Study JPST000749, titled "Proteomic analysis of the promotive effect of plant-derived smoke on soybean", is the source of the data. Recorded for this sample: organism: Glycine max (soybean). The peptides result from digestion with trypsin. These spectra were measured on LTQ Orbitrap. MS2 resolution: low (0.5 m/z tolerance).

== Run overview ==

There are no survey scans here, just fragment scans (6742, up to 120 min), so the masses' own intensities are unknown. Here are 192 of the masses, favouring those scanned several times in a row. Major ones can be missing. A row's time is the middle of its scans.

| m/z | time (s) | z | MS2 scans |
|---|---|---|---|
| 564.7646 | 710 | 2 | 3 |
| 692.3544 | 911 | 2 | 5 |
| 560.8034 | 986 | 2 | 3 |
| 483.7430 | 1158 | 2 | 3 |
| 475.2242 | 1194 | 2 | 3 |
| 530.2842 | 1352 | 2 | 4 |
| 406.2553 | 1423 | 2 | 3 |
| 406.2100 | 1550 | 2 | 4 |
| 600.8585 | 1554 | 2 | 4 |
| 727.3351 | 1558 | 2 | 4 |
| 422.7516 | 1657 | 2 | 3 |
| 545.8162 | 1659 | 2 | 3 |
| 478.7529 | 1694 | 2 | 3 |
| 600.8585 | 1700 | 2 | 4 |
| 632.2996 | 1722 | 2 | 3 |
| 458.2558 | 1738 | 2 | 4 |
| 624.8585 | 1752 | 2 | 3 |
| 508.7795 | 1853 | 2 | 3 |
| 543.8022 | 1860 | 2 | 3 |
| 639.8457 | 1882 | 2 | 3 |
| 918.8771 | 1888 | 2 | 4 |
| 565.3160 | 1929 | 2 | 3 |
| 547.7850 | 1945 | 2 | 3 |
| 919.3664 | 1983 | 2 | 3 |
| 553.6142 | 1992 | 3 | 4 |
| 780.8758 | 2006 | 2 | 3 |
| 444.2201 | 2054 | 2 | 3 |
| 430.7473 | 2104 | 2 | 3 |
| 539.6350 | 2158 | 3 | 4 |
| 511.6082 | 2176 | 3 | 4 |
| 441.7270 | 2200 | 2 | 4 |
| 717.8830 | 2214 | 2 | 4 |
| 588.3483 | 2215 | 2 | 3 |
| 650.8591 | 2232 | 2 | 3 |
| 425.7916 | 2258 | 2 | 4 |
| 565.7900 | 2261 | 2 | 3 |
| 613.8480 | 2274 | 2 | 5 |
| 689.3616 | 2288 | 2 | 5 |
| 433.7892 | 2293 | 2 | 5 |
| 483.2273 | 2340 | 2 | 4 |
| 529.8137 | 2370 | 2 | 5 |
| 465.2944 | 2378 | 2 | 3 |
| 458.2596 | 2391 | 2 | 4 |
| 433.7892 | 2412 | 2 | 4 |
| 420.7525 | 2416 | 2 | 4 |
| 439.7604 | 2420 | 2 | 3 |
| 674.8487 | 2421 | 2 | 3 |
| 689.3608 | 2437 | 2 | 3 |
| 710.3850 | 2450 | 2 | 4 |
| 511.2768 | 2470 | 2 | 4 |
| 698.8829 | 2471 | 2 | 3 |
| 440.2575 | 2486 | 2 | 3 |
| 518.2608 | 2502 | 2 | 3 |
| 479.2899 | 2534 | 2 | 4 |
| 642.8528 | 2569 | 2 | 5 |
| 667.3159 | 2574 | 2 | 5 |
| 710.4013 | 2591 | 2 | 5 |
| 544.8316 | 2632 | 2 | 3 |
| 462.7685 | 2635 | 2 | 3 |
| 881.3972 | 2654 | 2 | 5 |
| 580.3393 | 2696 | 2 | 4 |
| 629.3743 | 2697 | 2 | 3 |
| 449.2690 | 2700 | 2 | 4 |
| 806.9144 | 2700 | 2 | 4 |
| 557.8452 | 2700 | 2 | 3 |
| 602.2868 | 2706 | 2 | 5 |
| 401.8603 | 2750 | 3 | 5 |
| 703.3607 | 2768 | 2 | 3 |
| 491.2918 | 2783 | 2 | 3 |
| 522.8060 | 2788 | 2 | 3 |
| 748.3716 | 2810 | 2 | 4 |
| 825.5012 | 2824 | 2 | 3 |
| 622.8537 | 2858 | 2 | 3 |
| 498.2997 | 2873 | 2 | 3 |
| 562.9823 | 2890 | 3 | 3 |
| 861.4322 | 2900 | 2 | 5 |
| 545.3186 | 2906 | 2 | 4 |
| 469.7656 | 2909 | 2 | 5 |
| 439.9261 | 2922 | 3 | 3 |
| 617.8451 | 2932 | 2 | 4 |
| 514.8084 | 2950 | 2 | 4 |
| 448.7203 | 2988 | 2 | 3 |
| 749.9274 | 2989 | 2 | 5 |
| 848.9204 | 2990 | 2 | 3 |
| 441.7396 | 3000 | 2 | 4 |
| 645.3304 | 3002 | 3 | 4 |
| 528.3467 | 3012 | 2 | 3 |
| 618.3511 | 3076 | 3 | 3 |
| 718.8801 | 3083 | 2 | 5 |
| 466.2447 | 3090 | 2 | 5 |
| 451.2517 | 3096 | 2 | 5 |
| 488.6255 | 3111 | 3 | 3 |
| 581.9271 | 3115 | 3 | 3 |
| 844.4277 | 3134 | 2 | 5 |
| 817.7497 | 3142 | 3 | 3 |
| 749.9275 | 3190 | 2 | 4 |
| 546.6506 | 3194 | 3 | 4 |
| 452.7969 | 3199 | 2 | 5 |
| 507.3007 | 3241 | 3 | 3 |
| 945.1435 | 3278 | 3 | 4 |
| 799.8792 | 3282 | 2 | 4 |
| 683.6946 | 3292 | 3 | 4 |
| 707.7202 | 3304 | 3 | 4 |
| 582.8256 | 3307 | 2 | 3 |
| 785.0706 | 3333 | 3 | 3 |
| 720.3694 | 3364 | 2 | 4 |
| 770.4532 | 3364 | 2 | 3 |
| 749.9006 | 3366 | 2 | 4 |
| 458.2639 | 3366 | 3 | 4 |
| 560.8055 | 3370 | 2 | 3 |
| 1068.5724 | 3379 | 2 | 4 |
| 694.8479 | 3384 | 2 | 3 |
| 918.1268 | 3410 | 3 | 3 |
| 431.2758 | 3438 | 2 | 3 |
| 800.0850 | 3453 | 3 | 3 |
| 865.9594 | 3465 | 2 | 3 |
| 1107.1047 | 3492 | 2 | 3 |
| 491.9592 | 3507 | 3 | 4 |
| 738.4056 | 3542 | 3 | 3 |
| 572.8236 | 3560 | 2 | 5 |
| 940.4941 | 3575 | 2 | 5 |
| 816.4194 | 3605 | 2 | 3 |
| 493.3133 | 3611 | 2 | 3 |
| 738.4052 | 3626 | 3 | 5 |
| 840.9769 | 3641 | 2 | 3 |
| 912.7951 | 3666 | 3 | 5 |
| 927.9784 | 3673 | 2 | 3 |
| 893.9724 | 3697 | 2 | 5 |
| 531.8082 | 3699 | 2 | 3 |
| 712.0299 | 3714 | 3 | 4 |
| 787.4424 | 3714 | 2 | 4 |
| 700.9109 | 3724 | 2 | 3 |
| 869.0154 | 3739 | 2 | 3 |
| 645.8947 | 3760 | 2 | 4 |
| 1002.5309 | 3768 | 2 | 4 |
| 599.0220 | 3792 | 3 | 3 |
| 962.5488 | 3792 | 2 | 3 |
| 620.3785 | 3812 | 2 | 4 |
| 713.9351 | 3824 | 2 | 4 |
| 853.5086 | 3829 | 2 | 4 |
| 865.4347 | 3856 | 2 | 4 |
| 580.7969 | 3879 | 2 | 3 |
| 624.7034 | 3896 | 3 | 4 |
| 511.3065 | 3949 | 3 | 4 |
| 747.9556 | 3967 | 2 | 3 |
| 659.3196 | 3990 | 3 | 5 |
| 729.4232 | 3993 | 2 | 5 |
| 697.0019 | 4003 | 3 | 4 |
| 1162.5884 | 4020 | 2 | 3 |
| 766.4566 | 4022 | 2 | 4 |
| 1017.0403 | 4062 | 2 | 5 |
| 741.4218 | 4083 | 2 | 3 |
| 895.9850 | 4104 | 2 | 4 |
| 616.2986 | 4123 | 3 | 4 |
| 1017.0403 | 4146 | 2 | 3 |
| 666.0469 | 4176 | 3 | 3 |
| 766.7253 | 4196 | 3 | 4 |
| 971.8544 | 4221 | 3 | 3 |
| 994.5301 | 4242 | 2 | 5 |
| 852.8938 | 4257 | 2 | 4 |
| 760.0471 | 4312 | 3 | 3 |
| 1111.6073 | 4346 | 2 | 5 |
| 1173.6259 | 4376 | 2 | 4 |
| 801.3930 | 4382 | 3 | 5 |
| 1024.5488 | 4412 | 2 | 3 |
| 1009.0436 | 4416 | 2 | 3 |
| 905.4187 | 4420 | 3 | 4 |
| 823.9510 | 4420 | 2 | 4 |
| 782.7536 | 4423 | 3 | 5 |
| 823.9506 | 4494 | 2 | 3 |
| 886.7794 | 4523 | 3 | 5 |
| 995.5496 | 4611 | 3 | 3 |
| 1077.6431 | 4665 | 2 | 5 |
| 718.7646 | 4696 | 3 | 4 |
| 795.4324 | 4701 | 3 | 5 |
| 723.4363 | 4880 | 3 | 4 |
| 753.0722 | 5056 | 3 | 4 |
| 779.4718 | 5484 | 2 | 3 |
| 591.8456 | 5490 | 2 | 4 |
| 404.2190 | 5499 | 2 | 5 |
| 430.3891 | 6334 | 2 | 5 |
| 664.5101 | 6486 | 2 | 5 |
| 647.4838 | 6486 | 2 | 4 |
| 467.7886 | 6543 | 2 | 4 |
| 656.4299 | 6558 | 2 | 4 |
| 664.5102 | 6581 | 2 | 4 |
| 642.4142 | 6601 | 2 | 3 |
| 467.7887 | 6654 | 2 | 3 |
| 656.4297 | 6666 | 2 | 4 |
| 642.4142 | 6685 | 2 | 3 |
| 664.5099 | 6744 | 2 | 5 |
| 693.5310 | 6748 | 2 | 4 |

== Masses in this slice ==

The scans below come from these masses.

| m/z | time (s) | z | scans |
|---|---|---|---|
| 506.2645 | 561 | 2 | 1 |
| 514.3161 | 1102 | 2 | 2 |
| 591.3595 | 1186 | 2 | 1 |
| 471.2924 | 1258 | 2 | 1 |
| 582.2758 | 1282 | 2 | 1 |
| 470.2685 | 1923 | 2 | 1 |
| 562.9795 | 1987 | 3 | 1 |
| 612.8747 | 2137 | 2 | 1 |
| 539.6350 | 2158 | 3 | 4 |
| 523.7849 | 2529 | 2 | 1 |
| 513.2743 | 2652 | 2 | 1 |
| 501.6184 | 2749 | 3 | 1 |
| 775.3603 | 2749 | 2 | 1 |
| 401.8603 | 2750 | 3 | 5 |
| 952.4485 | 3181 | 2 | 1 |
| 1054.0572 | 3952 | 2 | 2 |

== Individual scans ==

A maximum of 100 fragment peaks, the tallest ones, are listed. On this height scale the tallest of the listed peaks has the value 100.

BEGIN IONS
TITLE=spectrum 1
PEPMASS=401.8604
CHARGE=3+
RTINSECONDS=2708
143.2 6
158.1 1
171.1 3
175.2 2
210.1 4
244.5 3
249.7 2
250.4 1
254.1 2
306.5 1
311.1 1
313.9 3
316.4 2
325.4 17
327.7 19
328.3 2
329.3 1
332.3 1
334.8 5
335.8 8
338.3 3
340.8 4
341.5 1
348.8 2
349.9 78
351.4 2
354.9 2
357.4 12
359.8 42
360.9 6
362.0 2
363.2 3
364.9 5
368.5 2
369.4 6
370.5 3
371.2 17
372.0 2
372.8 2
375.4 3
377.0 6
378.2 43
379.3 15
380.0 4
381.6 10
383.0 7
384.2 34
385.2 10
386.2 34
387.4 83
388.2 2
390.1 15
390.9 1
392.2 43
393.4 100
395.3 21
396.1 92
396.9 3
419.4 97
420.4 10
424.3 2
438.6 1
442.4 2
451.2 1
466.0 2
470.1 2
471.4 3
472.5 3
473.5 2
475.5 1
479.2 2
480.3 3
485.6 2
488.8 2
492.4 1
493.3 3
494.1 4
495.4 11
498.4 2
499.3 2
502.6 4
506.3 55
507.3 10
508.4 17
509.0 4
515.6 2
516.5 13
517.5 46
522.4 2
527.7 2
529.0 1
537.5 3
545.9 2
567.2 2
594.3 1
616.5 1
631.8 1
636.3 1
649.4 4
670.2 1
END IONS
Identified fragments: none
Proposed peptides: none found

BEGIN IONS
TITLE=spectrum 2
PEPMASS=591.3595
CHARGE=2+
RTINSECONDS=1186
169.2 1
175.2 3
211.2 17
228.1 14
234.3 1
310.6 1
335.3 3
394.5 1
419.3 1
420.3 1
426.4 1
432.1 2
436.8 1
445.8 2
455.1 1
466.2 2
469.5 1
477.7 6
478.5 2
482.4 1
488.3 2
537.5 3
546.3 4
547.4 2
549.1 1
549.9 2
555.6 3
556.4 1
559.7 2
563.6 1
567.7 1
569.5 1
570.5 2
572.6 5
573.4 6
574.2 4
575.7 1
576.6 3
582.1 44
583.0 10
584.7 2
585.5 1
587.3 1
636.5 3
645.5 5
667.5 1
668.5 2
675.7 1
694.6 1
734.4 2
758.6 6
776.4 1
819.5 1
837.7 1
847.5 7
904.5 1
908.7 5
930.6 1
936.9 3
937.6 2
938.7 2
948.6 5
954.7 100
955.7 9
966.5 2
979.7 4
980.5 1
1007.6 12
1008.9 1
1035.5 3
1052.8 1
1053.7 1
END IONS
Identified fragments:
175.2 → y1
546.3 → y5
645.5 → y6
758.6 → y7
954.7 → y9
228.1 → b2
537.5 → b5
636.5 → b6
908.7 → b9
1007.6 → b10
211.2 → b2-17
979.7 → a10
582.1 → precursor-18^2
547.4 → y5 iso1
955.7 → y9 iso1
Proposed peptides:
#1 ARPVLVNSAVR | 99%

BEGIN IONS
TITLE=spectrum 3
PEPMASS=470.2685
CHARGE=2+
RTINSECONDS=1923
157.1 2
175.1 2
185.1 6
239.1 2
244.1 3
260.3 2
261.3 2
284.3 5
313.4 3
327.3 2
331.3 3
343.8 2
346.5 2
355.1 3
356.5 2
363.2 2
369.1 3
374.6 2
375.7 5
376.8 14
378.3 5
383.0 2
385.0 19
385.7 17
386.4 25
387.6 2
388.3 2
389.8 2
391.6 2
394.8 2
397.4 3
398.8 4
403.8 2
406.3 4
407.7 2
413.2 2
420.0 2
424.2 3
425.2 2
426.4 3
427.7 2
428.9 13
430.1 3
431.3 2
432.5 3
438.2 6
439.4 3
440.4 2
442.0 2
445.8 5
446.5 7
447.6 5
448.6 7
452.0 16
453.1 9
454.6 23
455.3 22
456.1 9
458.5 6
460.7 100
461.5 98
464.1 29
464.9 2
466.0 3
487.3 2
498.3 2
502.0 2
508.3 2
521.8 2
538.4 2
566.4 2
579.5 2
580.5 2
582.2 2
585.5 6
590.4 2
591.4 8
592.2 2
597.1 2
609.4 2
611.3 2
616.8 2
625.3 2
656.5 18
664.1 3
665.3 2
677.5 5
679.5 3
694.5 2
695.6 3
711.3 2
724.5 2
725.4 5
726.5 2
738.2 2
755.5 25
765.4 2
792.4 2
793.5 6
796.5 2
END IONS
Identified fragments:
438.2 → y3
585.5 → y4
656.5 → y5
755.5 → y6
185.1 → b2
284.3 → b3
793.5 → b7
Proposed peptides:
#1 ALVAFYQK | 70%

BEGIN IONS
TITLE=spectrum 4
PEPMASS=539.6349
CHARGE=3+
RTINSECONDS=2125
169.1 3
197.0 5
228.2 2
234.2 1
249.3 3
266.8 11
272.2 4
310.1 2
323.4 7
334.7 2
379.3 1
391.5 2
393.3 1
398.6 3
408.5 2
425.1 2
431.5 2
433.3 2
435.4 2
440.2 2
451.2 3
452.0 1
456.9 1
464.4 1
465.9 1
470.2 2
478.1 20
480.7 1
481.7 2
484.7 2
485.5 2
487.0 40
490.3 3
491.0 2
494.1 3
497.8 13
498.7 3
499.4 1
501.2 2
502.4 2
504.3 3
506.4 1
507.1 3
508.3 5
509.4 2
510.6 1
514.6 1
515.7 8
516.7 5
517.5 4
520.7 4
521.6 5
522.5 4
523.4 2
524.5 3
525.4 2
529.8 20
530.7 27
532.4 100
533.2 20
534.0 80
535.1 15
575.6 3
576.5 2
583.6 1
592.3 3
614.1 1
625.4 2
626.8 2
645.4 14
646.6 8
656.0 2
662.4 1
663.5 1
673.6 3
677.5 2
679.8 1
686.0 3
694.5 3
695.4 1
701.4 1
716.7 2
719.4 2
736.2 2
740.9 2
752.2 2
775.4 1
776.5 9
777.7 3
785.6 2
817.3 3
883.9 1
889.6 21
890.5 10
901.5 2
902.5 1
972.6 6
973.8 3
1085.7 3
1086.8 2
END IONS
Identified fragments:
272.2 → y2
532.4 → y4
266.8 → y4^2
645.4 → y5
972.6 → b10
487.0 → b10^2
1085.7 → b11
673.6 → b13^2
534.0 → precursor-18^3
533.2 → y4 iso1
646.6 → y5 iso1
973.8 → b10 iso1
1086.8 → b11 iso1
Proposed peptides:
#1 YARPVLGGSALPYPR | 99%

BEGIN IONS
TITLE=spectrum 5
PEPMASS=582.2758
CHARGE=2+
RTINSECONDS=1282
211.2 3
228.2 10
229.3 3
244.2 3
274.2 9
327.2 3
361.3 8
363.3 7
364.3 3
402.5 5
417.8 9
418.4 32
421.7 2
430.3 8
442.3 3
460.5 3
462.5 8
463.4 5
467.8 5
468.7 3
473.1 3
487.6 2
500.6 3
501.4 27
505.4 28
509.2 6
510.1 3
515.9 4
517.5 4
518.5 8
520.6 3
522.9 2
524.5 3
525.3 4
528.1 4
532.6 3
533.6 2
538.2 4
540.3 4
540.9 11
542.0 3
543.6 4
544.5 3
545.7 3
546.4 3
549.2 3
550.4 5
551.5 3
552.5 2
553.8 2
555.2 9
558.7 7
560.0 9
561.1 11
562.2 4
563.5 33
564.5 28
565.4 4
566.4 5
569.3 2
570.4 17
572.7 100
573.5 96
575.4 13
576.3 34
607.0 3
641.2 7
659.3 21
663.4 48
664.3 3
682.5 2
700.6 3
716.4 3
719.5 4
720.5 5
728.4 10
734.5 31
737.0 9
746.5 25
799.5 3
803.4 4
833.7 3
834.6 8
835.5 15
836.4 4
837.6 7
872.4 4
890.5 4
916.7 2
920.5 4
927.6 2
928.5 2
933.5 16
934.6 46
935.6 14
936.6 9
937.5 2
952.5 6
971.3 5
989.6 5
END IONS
Identified fragments:
274.2 → y2
361.3 → y3
418.4 → y4
505.4 → y5
576.3 → y6
663.4 → y7
734.5 → y8
920.5 → y9
518.5 → y10^2
244.2 → b3
430.3 → b4
501.4 → b5
659.3 → b7
746.5 → b8
803.4 → b9
890.5 → b10
989.6 → b11
570.4 → b6-18
728.4 → b8-18
872.4 → b10-18
664.3 → y7 iso1
Proposed peptides:
#1 GADWASASGSVR | 99%

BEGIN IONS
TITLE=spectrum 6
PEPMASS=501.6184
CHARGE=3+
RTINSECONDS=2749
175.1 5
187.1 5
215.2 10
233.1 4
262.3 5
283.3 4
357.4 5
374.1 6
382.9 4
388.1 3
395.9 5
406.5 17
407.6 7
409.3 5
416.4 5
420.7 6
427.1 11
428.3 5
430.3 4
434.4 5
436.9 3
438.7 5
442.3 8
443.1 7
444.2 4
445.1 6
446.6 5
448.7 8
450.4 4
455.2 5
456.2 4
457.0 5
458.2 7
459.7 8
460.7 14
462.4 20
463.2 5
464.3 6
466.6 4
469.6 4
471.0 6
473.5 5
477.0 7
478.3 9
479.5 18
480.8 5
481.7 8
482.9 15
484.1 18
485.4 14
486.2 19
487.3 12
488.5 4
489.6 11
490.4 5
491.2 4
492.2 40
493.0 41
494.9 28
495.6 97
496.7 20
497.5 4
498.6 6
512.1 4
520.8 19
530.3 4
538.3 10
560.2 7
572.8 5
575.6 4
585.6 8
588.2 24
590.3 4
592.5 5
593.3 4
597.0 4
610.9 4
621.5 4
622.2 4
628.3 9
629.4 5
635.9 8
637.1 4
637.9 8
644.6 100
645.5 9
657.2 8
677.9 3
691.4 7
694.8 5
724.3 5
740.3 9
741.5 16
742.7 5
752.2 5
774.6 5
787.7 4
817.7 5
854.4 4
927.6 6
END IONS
Identified fragments:
175.1 → y1
462.4 → y4
538.3 → y9^2
588.2 → y10^2
644.6 → y11^2
215.2 → b2
927.6 → b8
520.8 → b9^2
585.6 → b10^2
495.6 → precursor-18^3
463.2 → y4 iso1
Proposed peptides:
#1 TLIVLSHYLETGR at M+1 | 99%

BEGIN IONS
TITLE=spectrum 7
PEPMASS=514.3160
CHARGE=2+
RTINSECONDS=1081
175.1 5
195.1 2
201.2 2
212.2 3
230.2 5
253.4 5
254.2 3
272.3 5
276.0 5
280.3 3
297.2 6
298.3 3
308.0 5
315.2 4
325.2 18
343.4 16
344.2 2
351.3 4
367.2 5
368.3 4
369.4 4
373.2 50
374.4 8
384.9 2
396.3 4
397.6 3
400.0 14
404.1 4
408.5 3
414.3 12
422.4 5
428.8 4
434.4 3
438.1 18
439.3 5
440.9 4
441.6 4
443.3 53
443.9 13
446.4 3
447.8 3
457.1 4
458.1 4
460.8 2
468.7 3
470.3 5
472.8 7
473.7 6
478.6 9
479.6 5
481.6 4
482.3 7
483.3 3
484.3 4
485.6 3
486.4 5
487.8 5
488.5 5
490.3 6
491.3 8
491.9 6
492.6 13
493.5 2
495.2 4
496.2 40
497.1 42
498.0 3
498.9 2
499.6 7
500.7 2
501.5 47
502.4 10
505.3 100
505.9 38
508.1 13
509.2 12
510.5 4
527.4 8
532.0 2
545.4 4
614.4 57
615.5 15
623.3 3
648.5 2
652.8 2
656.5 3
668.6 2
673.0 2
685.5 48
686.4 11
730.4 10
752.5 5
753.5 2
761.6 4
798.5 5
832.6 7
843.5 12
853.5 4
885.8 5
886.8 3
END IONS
Identified fragments:
175.1 → y1
373.2 → y3
501.5 → y4
614.4 → y5
685.5 → y6
798.5 → y7
400.0 → y7^2
443.3 → y8^2
230.2 → b3
414.3 → b5
527.4 → b6
752.5 → b8
853.5 → b9
484.3 → y4-17
212.2 → b3-18
325.2 → b4-18
396.3 → b5-18
315.2 → a4
343.4 → y6^2 or b4
505.3 → precursor-18^2
374.4 → y3 iso1
502.4 → y4 iso1
615.5 → y5 iso1
686.4 → y6 iso1
753.5 → b8 iso1
Proposed peptides:
#1 AASLALKPTR | 99%

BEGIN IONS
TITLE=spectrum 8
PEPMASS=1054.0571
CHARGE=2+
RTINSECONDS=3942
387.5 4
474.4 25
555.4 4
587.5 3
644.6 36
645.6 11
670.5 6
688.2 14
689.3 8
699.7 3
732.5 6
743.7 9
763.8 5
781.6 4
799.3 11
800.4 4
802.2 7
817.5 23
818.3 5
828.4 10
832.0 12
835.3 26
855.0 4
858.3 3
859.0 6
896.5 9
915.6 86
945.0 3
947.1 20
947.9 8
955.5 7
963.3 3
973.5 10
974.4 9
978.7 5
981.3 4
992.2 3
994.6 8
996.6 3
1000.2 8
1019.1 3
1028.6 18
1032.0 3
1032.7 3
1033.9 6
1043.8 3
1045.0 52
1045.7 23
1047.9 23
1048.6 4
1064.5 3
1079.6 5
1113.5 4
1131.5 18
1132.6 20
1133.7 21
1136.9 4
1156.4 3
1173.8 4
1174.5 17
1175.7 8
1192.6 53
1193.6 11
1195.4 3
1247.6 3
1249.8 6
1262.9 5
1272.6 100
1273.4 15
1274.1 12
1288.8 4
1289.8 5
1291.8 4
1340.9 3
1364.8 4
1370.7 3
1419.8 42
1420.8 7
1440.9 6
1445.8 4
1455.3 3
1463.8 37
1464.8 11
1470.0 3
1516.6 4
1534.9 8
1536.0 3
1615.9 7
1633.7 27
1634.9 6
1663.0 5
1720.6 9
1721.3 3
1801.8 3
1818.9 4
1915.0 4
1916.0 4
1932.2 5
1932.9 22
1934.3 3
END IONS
Identified fragments:
474.4 → y4
587.5 → y5
644.6 → y6
743.7 → y7
858.3 → y8
915.6 → y9
1028.6 → y10
1272.6 → y12
1419.8 → y13
1534.9 → y14
1663.0 → y15
832.0 → y15^2
896.5 → y16^2
947.1 → y17^2
688.2 → b6
835.3 → b7
1079.6 → b9
1192.6 → b10
1364.8 → b12
1463.8 → b13
1633.7 → b15
1720.6 → b16
1932.9 → b18
994.6 → y18-18^2
555.4 → b5-18
670.5 → b6-18
817.5 → b7-18
1174.5 → b10-18
1445.8 → b13-18
1615.9 → b15-18
1801.8 → b17-18
1915.0 → b18-18
1045.0 → precursor-18^2
645.6 → y6 iso1
1193.6 → b10 iso1
1273.4 → y12 iso1
1420.8 → y13 iso1
1464.8 → b13 iso1
1536.0 → y14 iso1
1634.9 → b15 iso1
Proposed peptides:
#1 TLTEQDFPFIGDVGLSVIR | 99%

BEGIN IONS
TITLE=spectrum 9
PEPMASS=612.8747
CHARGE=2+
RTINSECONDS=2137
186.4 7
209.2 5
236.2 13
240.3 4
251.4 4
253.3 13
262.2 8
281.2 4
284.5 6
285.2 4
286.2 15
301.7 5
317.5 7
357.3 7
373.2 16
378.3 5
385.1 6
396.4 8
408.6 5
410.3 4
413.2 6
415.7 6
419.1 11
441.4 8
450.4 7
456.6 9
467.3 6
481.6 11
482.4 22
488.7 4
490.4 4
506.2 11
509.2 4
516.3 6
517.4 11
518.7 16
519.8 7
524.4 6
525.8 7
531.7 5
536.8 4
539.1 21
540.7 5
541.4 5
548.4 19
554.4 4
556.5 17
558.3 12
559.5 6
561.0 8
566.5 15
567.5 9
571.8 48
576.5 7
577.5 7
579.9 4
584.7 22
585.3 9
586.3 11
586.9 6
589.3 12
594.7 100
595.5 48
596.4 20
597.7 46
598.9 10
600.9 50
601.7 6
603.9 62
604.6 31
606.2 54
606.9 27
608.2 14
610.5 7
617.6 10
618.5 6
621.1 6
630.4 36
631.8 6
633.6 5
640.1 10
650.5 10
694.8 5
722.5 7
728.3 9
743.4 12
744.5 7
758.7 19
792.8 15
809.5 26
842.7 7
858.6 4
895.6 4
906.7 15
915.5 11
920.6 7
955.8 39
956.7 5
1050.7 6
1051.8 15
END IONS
Identified fragments:
262.2 → y2
517.4 → y5
630.4 → y6
858.6 → y8
955.8 → y9
556.5 → y10^2
482.4 → b4
906.7 → b8
1050.7 → b10
253.3 → b2-17
577.5 → b5-18
603.9 → precursor-18^2
956.7 → y9 iso1
Proposed peptides:
#1 LRPDLLVVGSR | 99%

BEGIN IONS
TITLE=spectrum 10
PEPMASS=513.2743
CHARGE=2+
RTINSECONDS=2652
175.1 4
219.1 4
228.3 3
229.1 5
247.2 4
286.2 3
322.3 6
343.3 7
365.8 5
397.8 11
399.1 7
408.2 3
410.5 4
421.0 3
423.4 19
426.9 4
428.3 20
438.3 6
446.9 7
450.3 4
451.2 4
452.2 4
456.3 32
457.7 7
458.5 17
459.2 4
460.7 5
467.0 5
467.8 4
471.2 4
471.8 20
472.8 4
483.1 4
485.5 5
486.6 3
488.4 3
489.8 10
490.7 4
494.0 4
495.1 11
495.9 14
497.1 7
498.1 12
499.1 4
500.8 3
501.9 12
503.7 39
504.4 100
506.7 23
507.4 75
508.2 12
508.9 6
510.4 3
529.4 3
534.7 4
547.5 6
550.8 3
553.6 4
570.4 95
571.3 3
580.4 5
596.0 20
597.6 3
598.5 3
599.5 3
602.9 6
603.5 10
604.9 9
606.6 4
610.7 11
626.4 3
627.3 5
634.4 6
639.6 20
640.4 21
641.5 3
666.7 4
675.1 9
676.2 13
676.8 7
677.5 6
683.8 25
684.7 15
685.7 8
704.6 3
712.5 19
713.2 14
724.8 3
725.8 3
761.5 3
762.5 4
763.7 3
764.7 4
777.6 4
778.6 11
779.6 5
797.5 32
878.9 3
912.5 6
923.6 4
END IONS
Identified fragments:
175.1 → y1
322.3 → y2
423.4 → y3
570.4 → y4
797.5 → y6
912.5 → y7
229.1 → b2
343.3 → b3
456.3 → b4
603.5 → b5
704.6 → b6
438.3 → b4-18
428.3 → a4
504.4 → precursor-18^2
571.3 → y4 iso1
Proposed peptides:
#1 IDNIFTFR | 99%

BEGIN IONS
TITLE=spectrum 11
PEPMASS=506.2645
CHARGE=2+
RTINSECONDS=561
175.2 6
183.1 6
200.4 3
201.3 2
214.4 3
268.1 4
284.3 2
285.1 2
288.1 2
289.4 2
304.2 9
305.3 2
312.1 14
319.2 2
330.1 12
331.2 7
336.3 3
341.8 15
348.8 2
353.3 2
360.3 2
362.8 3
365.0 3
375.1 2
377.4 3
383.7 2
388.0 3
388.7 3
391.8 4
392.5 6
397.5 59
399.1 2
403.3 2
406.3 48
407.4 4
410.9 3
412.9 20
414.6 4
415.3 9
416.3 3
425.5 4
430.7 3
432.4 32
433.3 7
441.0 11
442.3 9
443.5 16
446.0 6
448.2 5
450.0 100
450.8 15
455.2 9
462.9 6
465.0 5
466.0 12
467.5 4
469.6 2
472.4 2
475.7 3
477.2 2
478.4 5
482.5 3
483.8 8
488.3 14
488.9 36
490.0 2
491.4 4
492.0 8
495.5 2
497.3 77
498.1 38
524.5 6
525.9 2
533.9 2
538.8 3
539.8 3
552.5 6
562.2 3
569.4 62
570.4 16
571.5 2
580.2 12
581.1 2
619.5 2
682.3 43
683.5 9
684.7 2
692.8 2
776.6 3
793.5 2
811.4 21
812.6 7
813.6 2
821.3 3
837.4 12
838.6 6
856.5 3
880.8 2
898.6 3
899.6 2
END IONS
Identified fragments:
175.2 → y1
304.2 → y2
432.4 → y3
569.4 → y4
682.3 → y5
341.8 → y5^2
811.4 → y6
406.3 → y6^2
898.6 → y7
450.0 → y7^2
330.1 → b3
443.5 → b4
580.2 → b5
837.4 → b7
793.5 → y6-18
441.0 → y7-18^2
183.1 → b2-18
312.1 → b3-18
415.3 → y3-17 or a4
497.3 → precursor-18^2
433.3 → y3 iso1
570.4 → y4 iso1
581.1 → b5 iso1
683.5 → y5 iso1
812.6 → y6 iso1
899.6 → y7 iso1
Proposed peptides:
#1 ISEIHQER | 99%

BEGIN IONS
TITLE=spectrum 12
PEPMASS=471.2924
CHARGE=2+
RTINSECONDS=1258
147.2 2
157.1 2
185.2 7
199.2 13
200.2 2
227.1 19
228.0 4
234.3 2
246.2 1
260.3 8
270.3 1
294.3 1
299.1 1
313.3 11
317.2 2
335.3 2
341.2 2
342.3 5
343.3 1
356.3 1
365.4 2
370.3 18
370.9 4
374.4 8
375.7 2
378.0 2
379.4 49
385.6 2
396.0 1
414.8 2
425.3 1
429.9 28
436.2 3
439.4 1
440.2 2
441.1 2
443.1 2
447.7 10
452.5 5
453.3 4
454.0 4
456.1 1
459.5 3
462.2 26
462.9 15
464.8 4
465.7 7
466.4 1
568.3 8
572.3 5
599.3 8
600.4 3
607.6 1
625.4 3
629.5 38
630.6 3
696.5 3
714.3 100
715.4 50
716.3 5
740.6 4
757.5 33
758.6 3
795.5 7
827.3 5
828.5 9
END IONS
Identified fragments:
317.2 → y3
374.4 → y4
572.3 → y6
629.5 → y7
757.5 → y8
379.4 → y8^2
828.5 → y9
414.8 → y9^2
185.2 → b2
313.3 → b3
370.3 → b4
568.3 → b6
625.4 → b7
696.5 → b8
795.5 → b9
740.6 → y8-17
342.3 → a4
462.2 → precursor-18^2
630.6 → y7 iso1
758.6 → y8 iso1
Proposed peptides:
#1 IAQGVVGAVK | 99%

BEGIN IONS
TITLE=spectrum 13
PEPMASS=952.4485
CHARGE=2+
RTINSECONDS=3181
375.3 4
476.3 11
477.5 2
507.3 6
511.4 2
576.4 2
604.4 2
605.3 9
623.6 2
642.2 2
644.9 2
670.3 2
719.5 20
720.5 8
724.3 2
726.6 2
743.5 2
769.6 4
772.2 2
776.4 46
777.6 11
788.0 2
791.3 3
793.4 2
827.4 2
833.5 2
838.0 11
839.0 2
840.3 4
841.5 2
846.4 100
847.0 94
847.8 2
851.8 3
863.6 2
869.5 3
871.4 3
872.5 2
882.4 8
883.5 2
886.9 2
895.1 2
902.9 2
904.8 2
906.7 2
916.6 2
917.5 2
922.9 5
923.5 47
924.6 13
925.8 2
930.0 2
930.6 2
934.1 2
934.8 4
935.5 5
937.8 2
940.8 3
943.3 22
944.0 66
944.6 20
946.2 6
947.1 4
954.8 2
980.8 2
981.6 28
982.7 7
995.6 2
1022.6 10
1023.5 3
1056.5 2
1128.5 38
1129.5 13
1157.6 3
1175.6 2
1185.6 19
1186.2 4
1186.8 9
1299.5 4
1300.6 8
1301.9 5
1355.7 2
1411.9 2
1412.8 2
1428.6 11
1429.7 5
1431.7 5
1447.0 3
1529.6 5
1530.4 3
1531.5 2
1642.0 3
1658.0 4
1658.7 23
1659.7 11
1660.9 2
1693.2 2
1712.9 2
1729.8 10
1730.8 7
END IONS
Identified fragments:
375.3 → y3
476.3 → y4
605.3 → y5
776.4 → y7
923.5 → y8
1022.6 → y9
1300.6 → y11
1431.7 → y12
846.4 → y14^2
902.9 → y15^2
882.4 → b7
981.6 → b8
1128.5 → b9
1299.5 → b11
1428.6 → b12
1529.6 → b13
1658.7 → b14
1729.8 → b15
1157.6 → a10
719.5 → y6 or b6
1185.6 → y10 or b10
943.3 → precursor-18^2
477.5 → y4 iso1
883.5 → b7 iso1
924.6 → y8 iso1
982.7 → b8 iso1
1023.5 → y9 iso1
1129.5 → b9 iso1
1429.7 → b12 iso1
1659.7 → b14 iso1
1730.8 → b15 iso1
Proposed peptides:
#1 VLPYMDYVFGNETEAR | 99%

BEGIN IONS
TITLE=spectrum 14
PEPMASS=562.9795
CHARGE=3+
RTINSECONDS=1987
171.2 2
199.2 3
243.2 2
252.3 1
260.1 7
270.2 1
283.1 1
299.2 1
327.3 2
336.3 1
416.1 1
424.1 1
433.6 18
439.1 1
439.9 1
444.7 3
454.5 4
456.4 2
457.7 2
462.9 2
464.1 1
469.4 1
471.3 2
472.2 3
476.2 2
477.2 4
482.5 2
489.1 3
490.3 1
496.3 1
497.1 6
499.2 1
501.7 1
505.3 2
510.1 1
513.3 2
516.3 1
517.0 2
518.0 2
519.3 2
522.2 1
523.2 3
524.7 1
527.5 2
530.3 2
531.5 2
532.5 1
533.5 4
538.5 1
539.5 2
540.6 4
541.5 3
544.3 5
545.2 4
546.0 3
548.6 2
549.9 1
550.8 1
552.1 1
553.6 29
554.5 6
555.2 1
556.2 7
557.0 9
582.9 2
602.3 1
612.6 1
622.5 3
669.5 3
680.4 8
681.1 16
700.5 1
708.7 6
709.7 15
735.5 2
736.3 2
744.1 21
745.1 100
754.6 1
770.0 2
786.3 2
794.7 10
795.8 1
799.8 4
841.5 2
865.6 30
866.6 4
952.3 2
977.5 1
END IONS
Identified fragments:
523.2 → y4
622.5 → y5
433.6 → y7^2
482.5 → y8^2
681.1 → y12^2
709.7 → y13^2
745.1 → y14^2
794.7 → y15^2
199.2 → b2
533.5 → b11^2
171.2 → a2
557.0 → precursor-18^3
Proposed peptides:
#1 VVAGPGDKPMIVVNYK | 99%

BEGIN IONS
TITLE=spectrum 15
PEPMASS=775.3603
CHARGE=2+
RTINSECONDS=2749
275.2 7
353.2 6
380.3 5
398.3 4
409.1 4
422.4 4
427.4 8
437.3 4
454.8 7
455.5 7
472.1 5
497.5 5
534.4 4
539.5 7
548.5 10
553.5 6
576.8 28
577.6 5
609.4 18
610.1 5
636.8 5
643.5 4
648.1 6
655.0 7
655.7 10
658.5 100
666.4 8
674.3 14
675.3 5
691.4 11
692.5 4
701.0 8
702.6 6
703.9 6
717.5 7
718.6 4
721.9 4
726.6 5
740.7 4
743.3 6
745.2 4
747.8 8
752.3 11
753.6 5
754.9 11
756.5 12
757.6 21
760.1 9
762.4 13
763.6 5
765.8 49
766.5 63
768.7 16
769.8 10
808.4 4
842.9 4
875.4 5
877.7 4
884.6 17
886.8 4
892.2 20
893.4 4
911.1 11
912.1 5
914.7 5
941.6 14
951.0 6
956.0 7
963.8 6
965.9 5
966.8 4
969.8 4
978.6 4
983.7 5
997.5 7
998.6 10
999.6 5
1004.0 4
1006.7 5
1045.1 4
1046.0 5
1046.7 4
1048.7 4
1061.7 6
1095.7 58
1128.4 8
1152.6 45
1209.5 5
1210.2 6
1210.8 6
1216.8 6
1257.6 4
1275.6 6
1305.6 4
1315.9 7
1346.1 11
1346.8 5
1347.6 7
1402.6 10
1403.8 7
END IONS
Identified fragments:
275.2 → y3
422.4 → y4
553.5 → y5
884.6 → y8
941.6 → y9
998.6 → y10
1095.7 → y11
548.5 → y11^2
1152.6 → y12
576.8 → y12^2
658.5 → y13^2
398.3 → b3
609.4 → b6
666.4 → b7
997.5 → b10
1275.6 → b12
1346.8 → b13
1403.8 → b14
380.3 → b3-18
437.3 → b4-18
534.4 → b5-18
1257.6 → b12-18
427.4 → a4
766.5 → precursor-18^2
999.6 → y10 iso1
Proposed peptides:
#1 SFYGPGGPYAMFAGK | 99%

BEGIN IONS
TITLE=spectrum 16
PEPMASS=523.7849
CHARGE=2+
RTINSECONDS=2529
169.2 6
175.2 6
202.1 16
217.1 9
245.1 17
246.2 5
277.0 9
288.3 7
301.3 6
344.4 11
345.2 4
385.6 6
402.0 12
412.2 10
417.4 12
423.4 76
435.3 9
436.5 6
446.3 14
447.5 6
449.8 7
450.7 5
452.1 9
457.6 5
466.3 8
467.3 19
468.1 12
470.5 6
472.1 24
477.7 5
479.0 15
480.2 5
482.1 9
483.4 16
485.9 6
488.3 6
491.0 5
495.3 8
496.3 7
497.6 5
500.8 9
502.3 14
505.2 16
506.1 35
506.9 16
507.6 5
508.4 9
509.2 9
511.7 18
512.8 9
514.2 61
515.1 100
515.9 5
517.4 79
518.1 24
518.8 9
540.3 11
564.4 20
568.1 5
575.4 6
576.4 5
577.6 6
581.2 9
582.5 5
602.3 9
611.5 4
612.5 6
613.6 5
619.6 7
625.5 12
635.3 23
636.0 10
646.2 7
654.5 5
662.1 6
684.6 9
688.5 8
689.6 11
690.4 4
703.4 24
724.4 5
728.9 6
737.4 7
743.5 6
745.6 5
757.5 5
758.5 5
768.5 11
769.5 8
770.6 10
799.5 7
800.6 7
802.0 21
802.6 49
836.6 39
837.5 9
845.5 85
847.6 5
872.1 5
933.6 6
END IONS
Identified fragments:
175.2 → y1
417.4 → y3
564.4 → y4
635.3 → y5
845.5 → y7
423.4 → y7^2
202.1 → b2
412.2 → b4
483.4 → b5
743.5 → b7
466.3 → b5-17
612.5 → b6-18
515.1 → precursor-18^2
Proposed peptides:
#1 SNPIAFLER | 85%

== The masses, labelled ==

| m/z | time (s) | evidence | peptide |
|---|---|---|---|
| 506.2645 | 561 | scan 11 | ISEIHQER |
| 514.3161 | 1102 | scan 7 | AASLALKPTR |
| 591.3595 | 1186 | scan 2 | ARPVLVNSAVR |
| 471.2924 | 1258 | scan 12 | IAQGVVGAVK |
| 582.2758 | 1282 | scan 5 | GADWASASGSVR |
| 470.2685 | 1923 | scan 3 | ALVAFYQK (uncertain) |
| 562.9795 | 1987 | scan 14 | VVAGPGDKPMIVVNYK |
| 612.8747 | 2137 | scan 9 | LRPDLLVVGSR |
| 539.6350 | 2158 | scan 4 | YARPVLGGSALPYPR |
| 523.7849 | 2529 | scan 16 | SNPIAFLER |
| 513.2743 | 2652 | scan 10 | IDNIFTFR |
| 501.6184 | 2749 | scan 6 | TLIVLSHYLETGR at M+1 |
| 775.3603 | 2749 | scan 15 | SFYGPGGPYAMFAGK |
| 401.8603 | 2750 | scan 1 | not assigned |
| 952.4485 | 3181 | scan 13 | VLPYMDYVFGNETEAR |
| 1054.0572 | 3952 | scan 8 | TLTEQDFPFIGDVGLSVIR |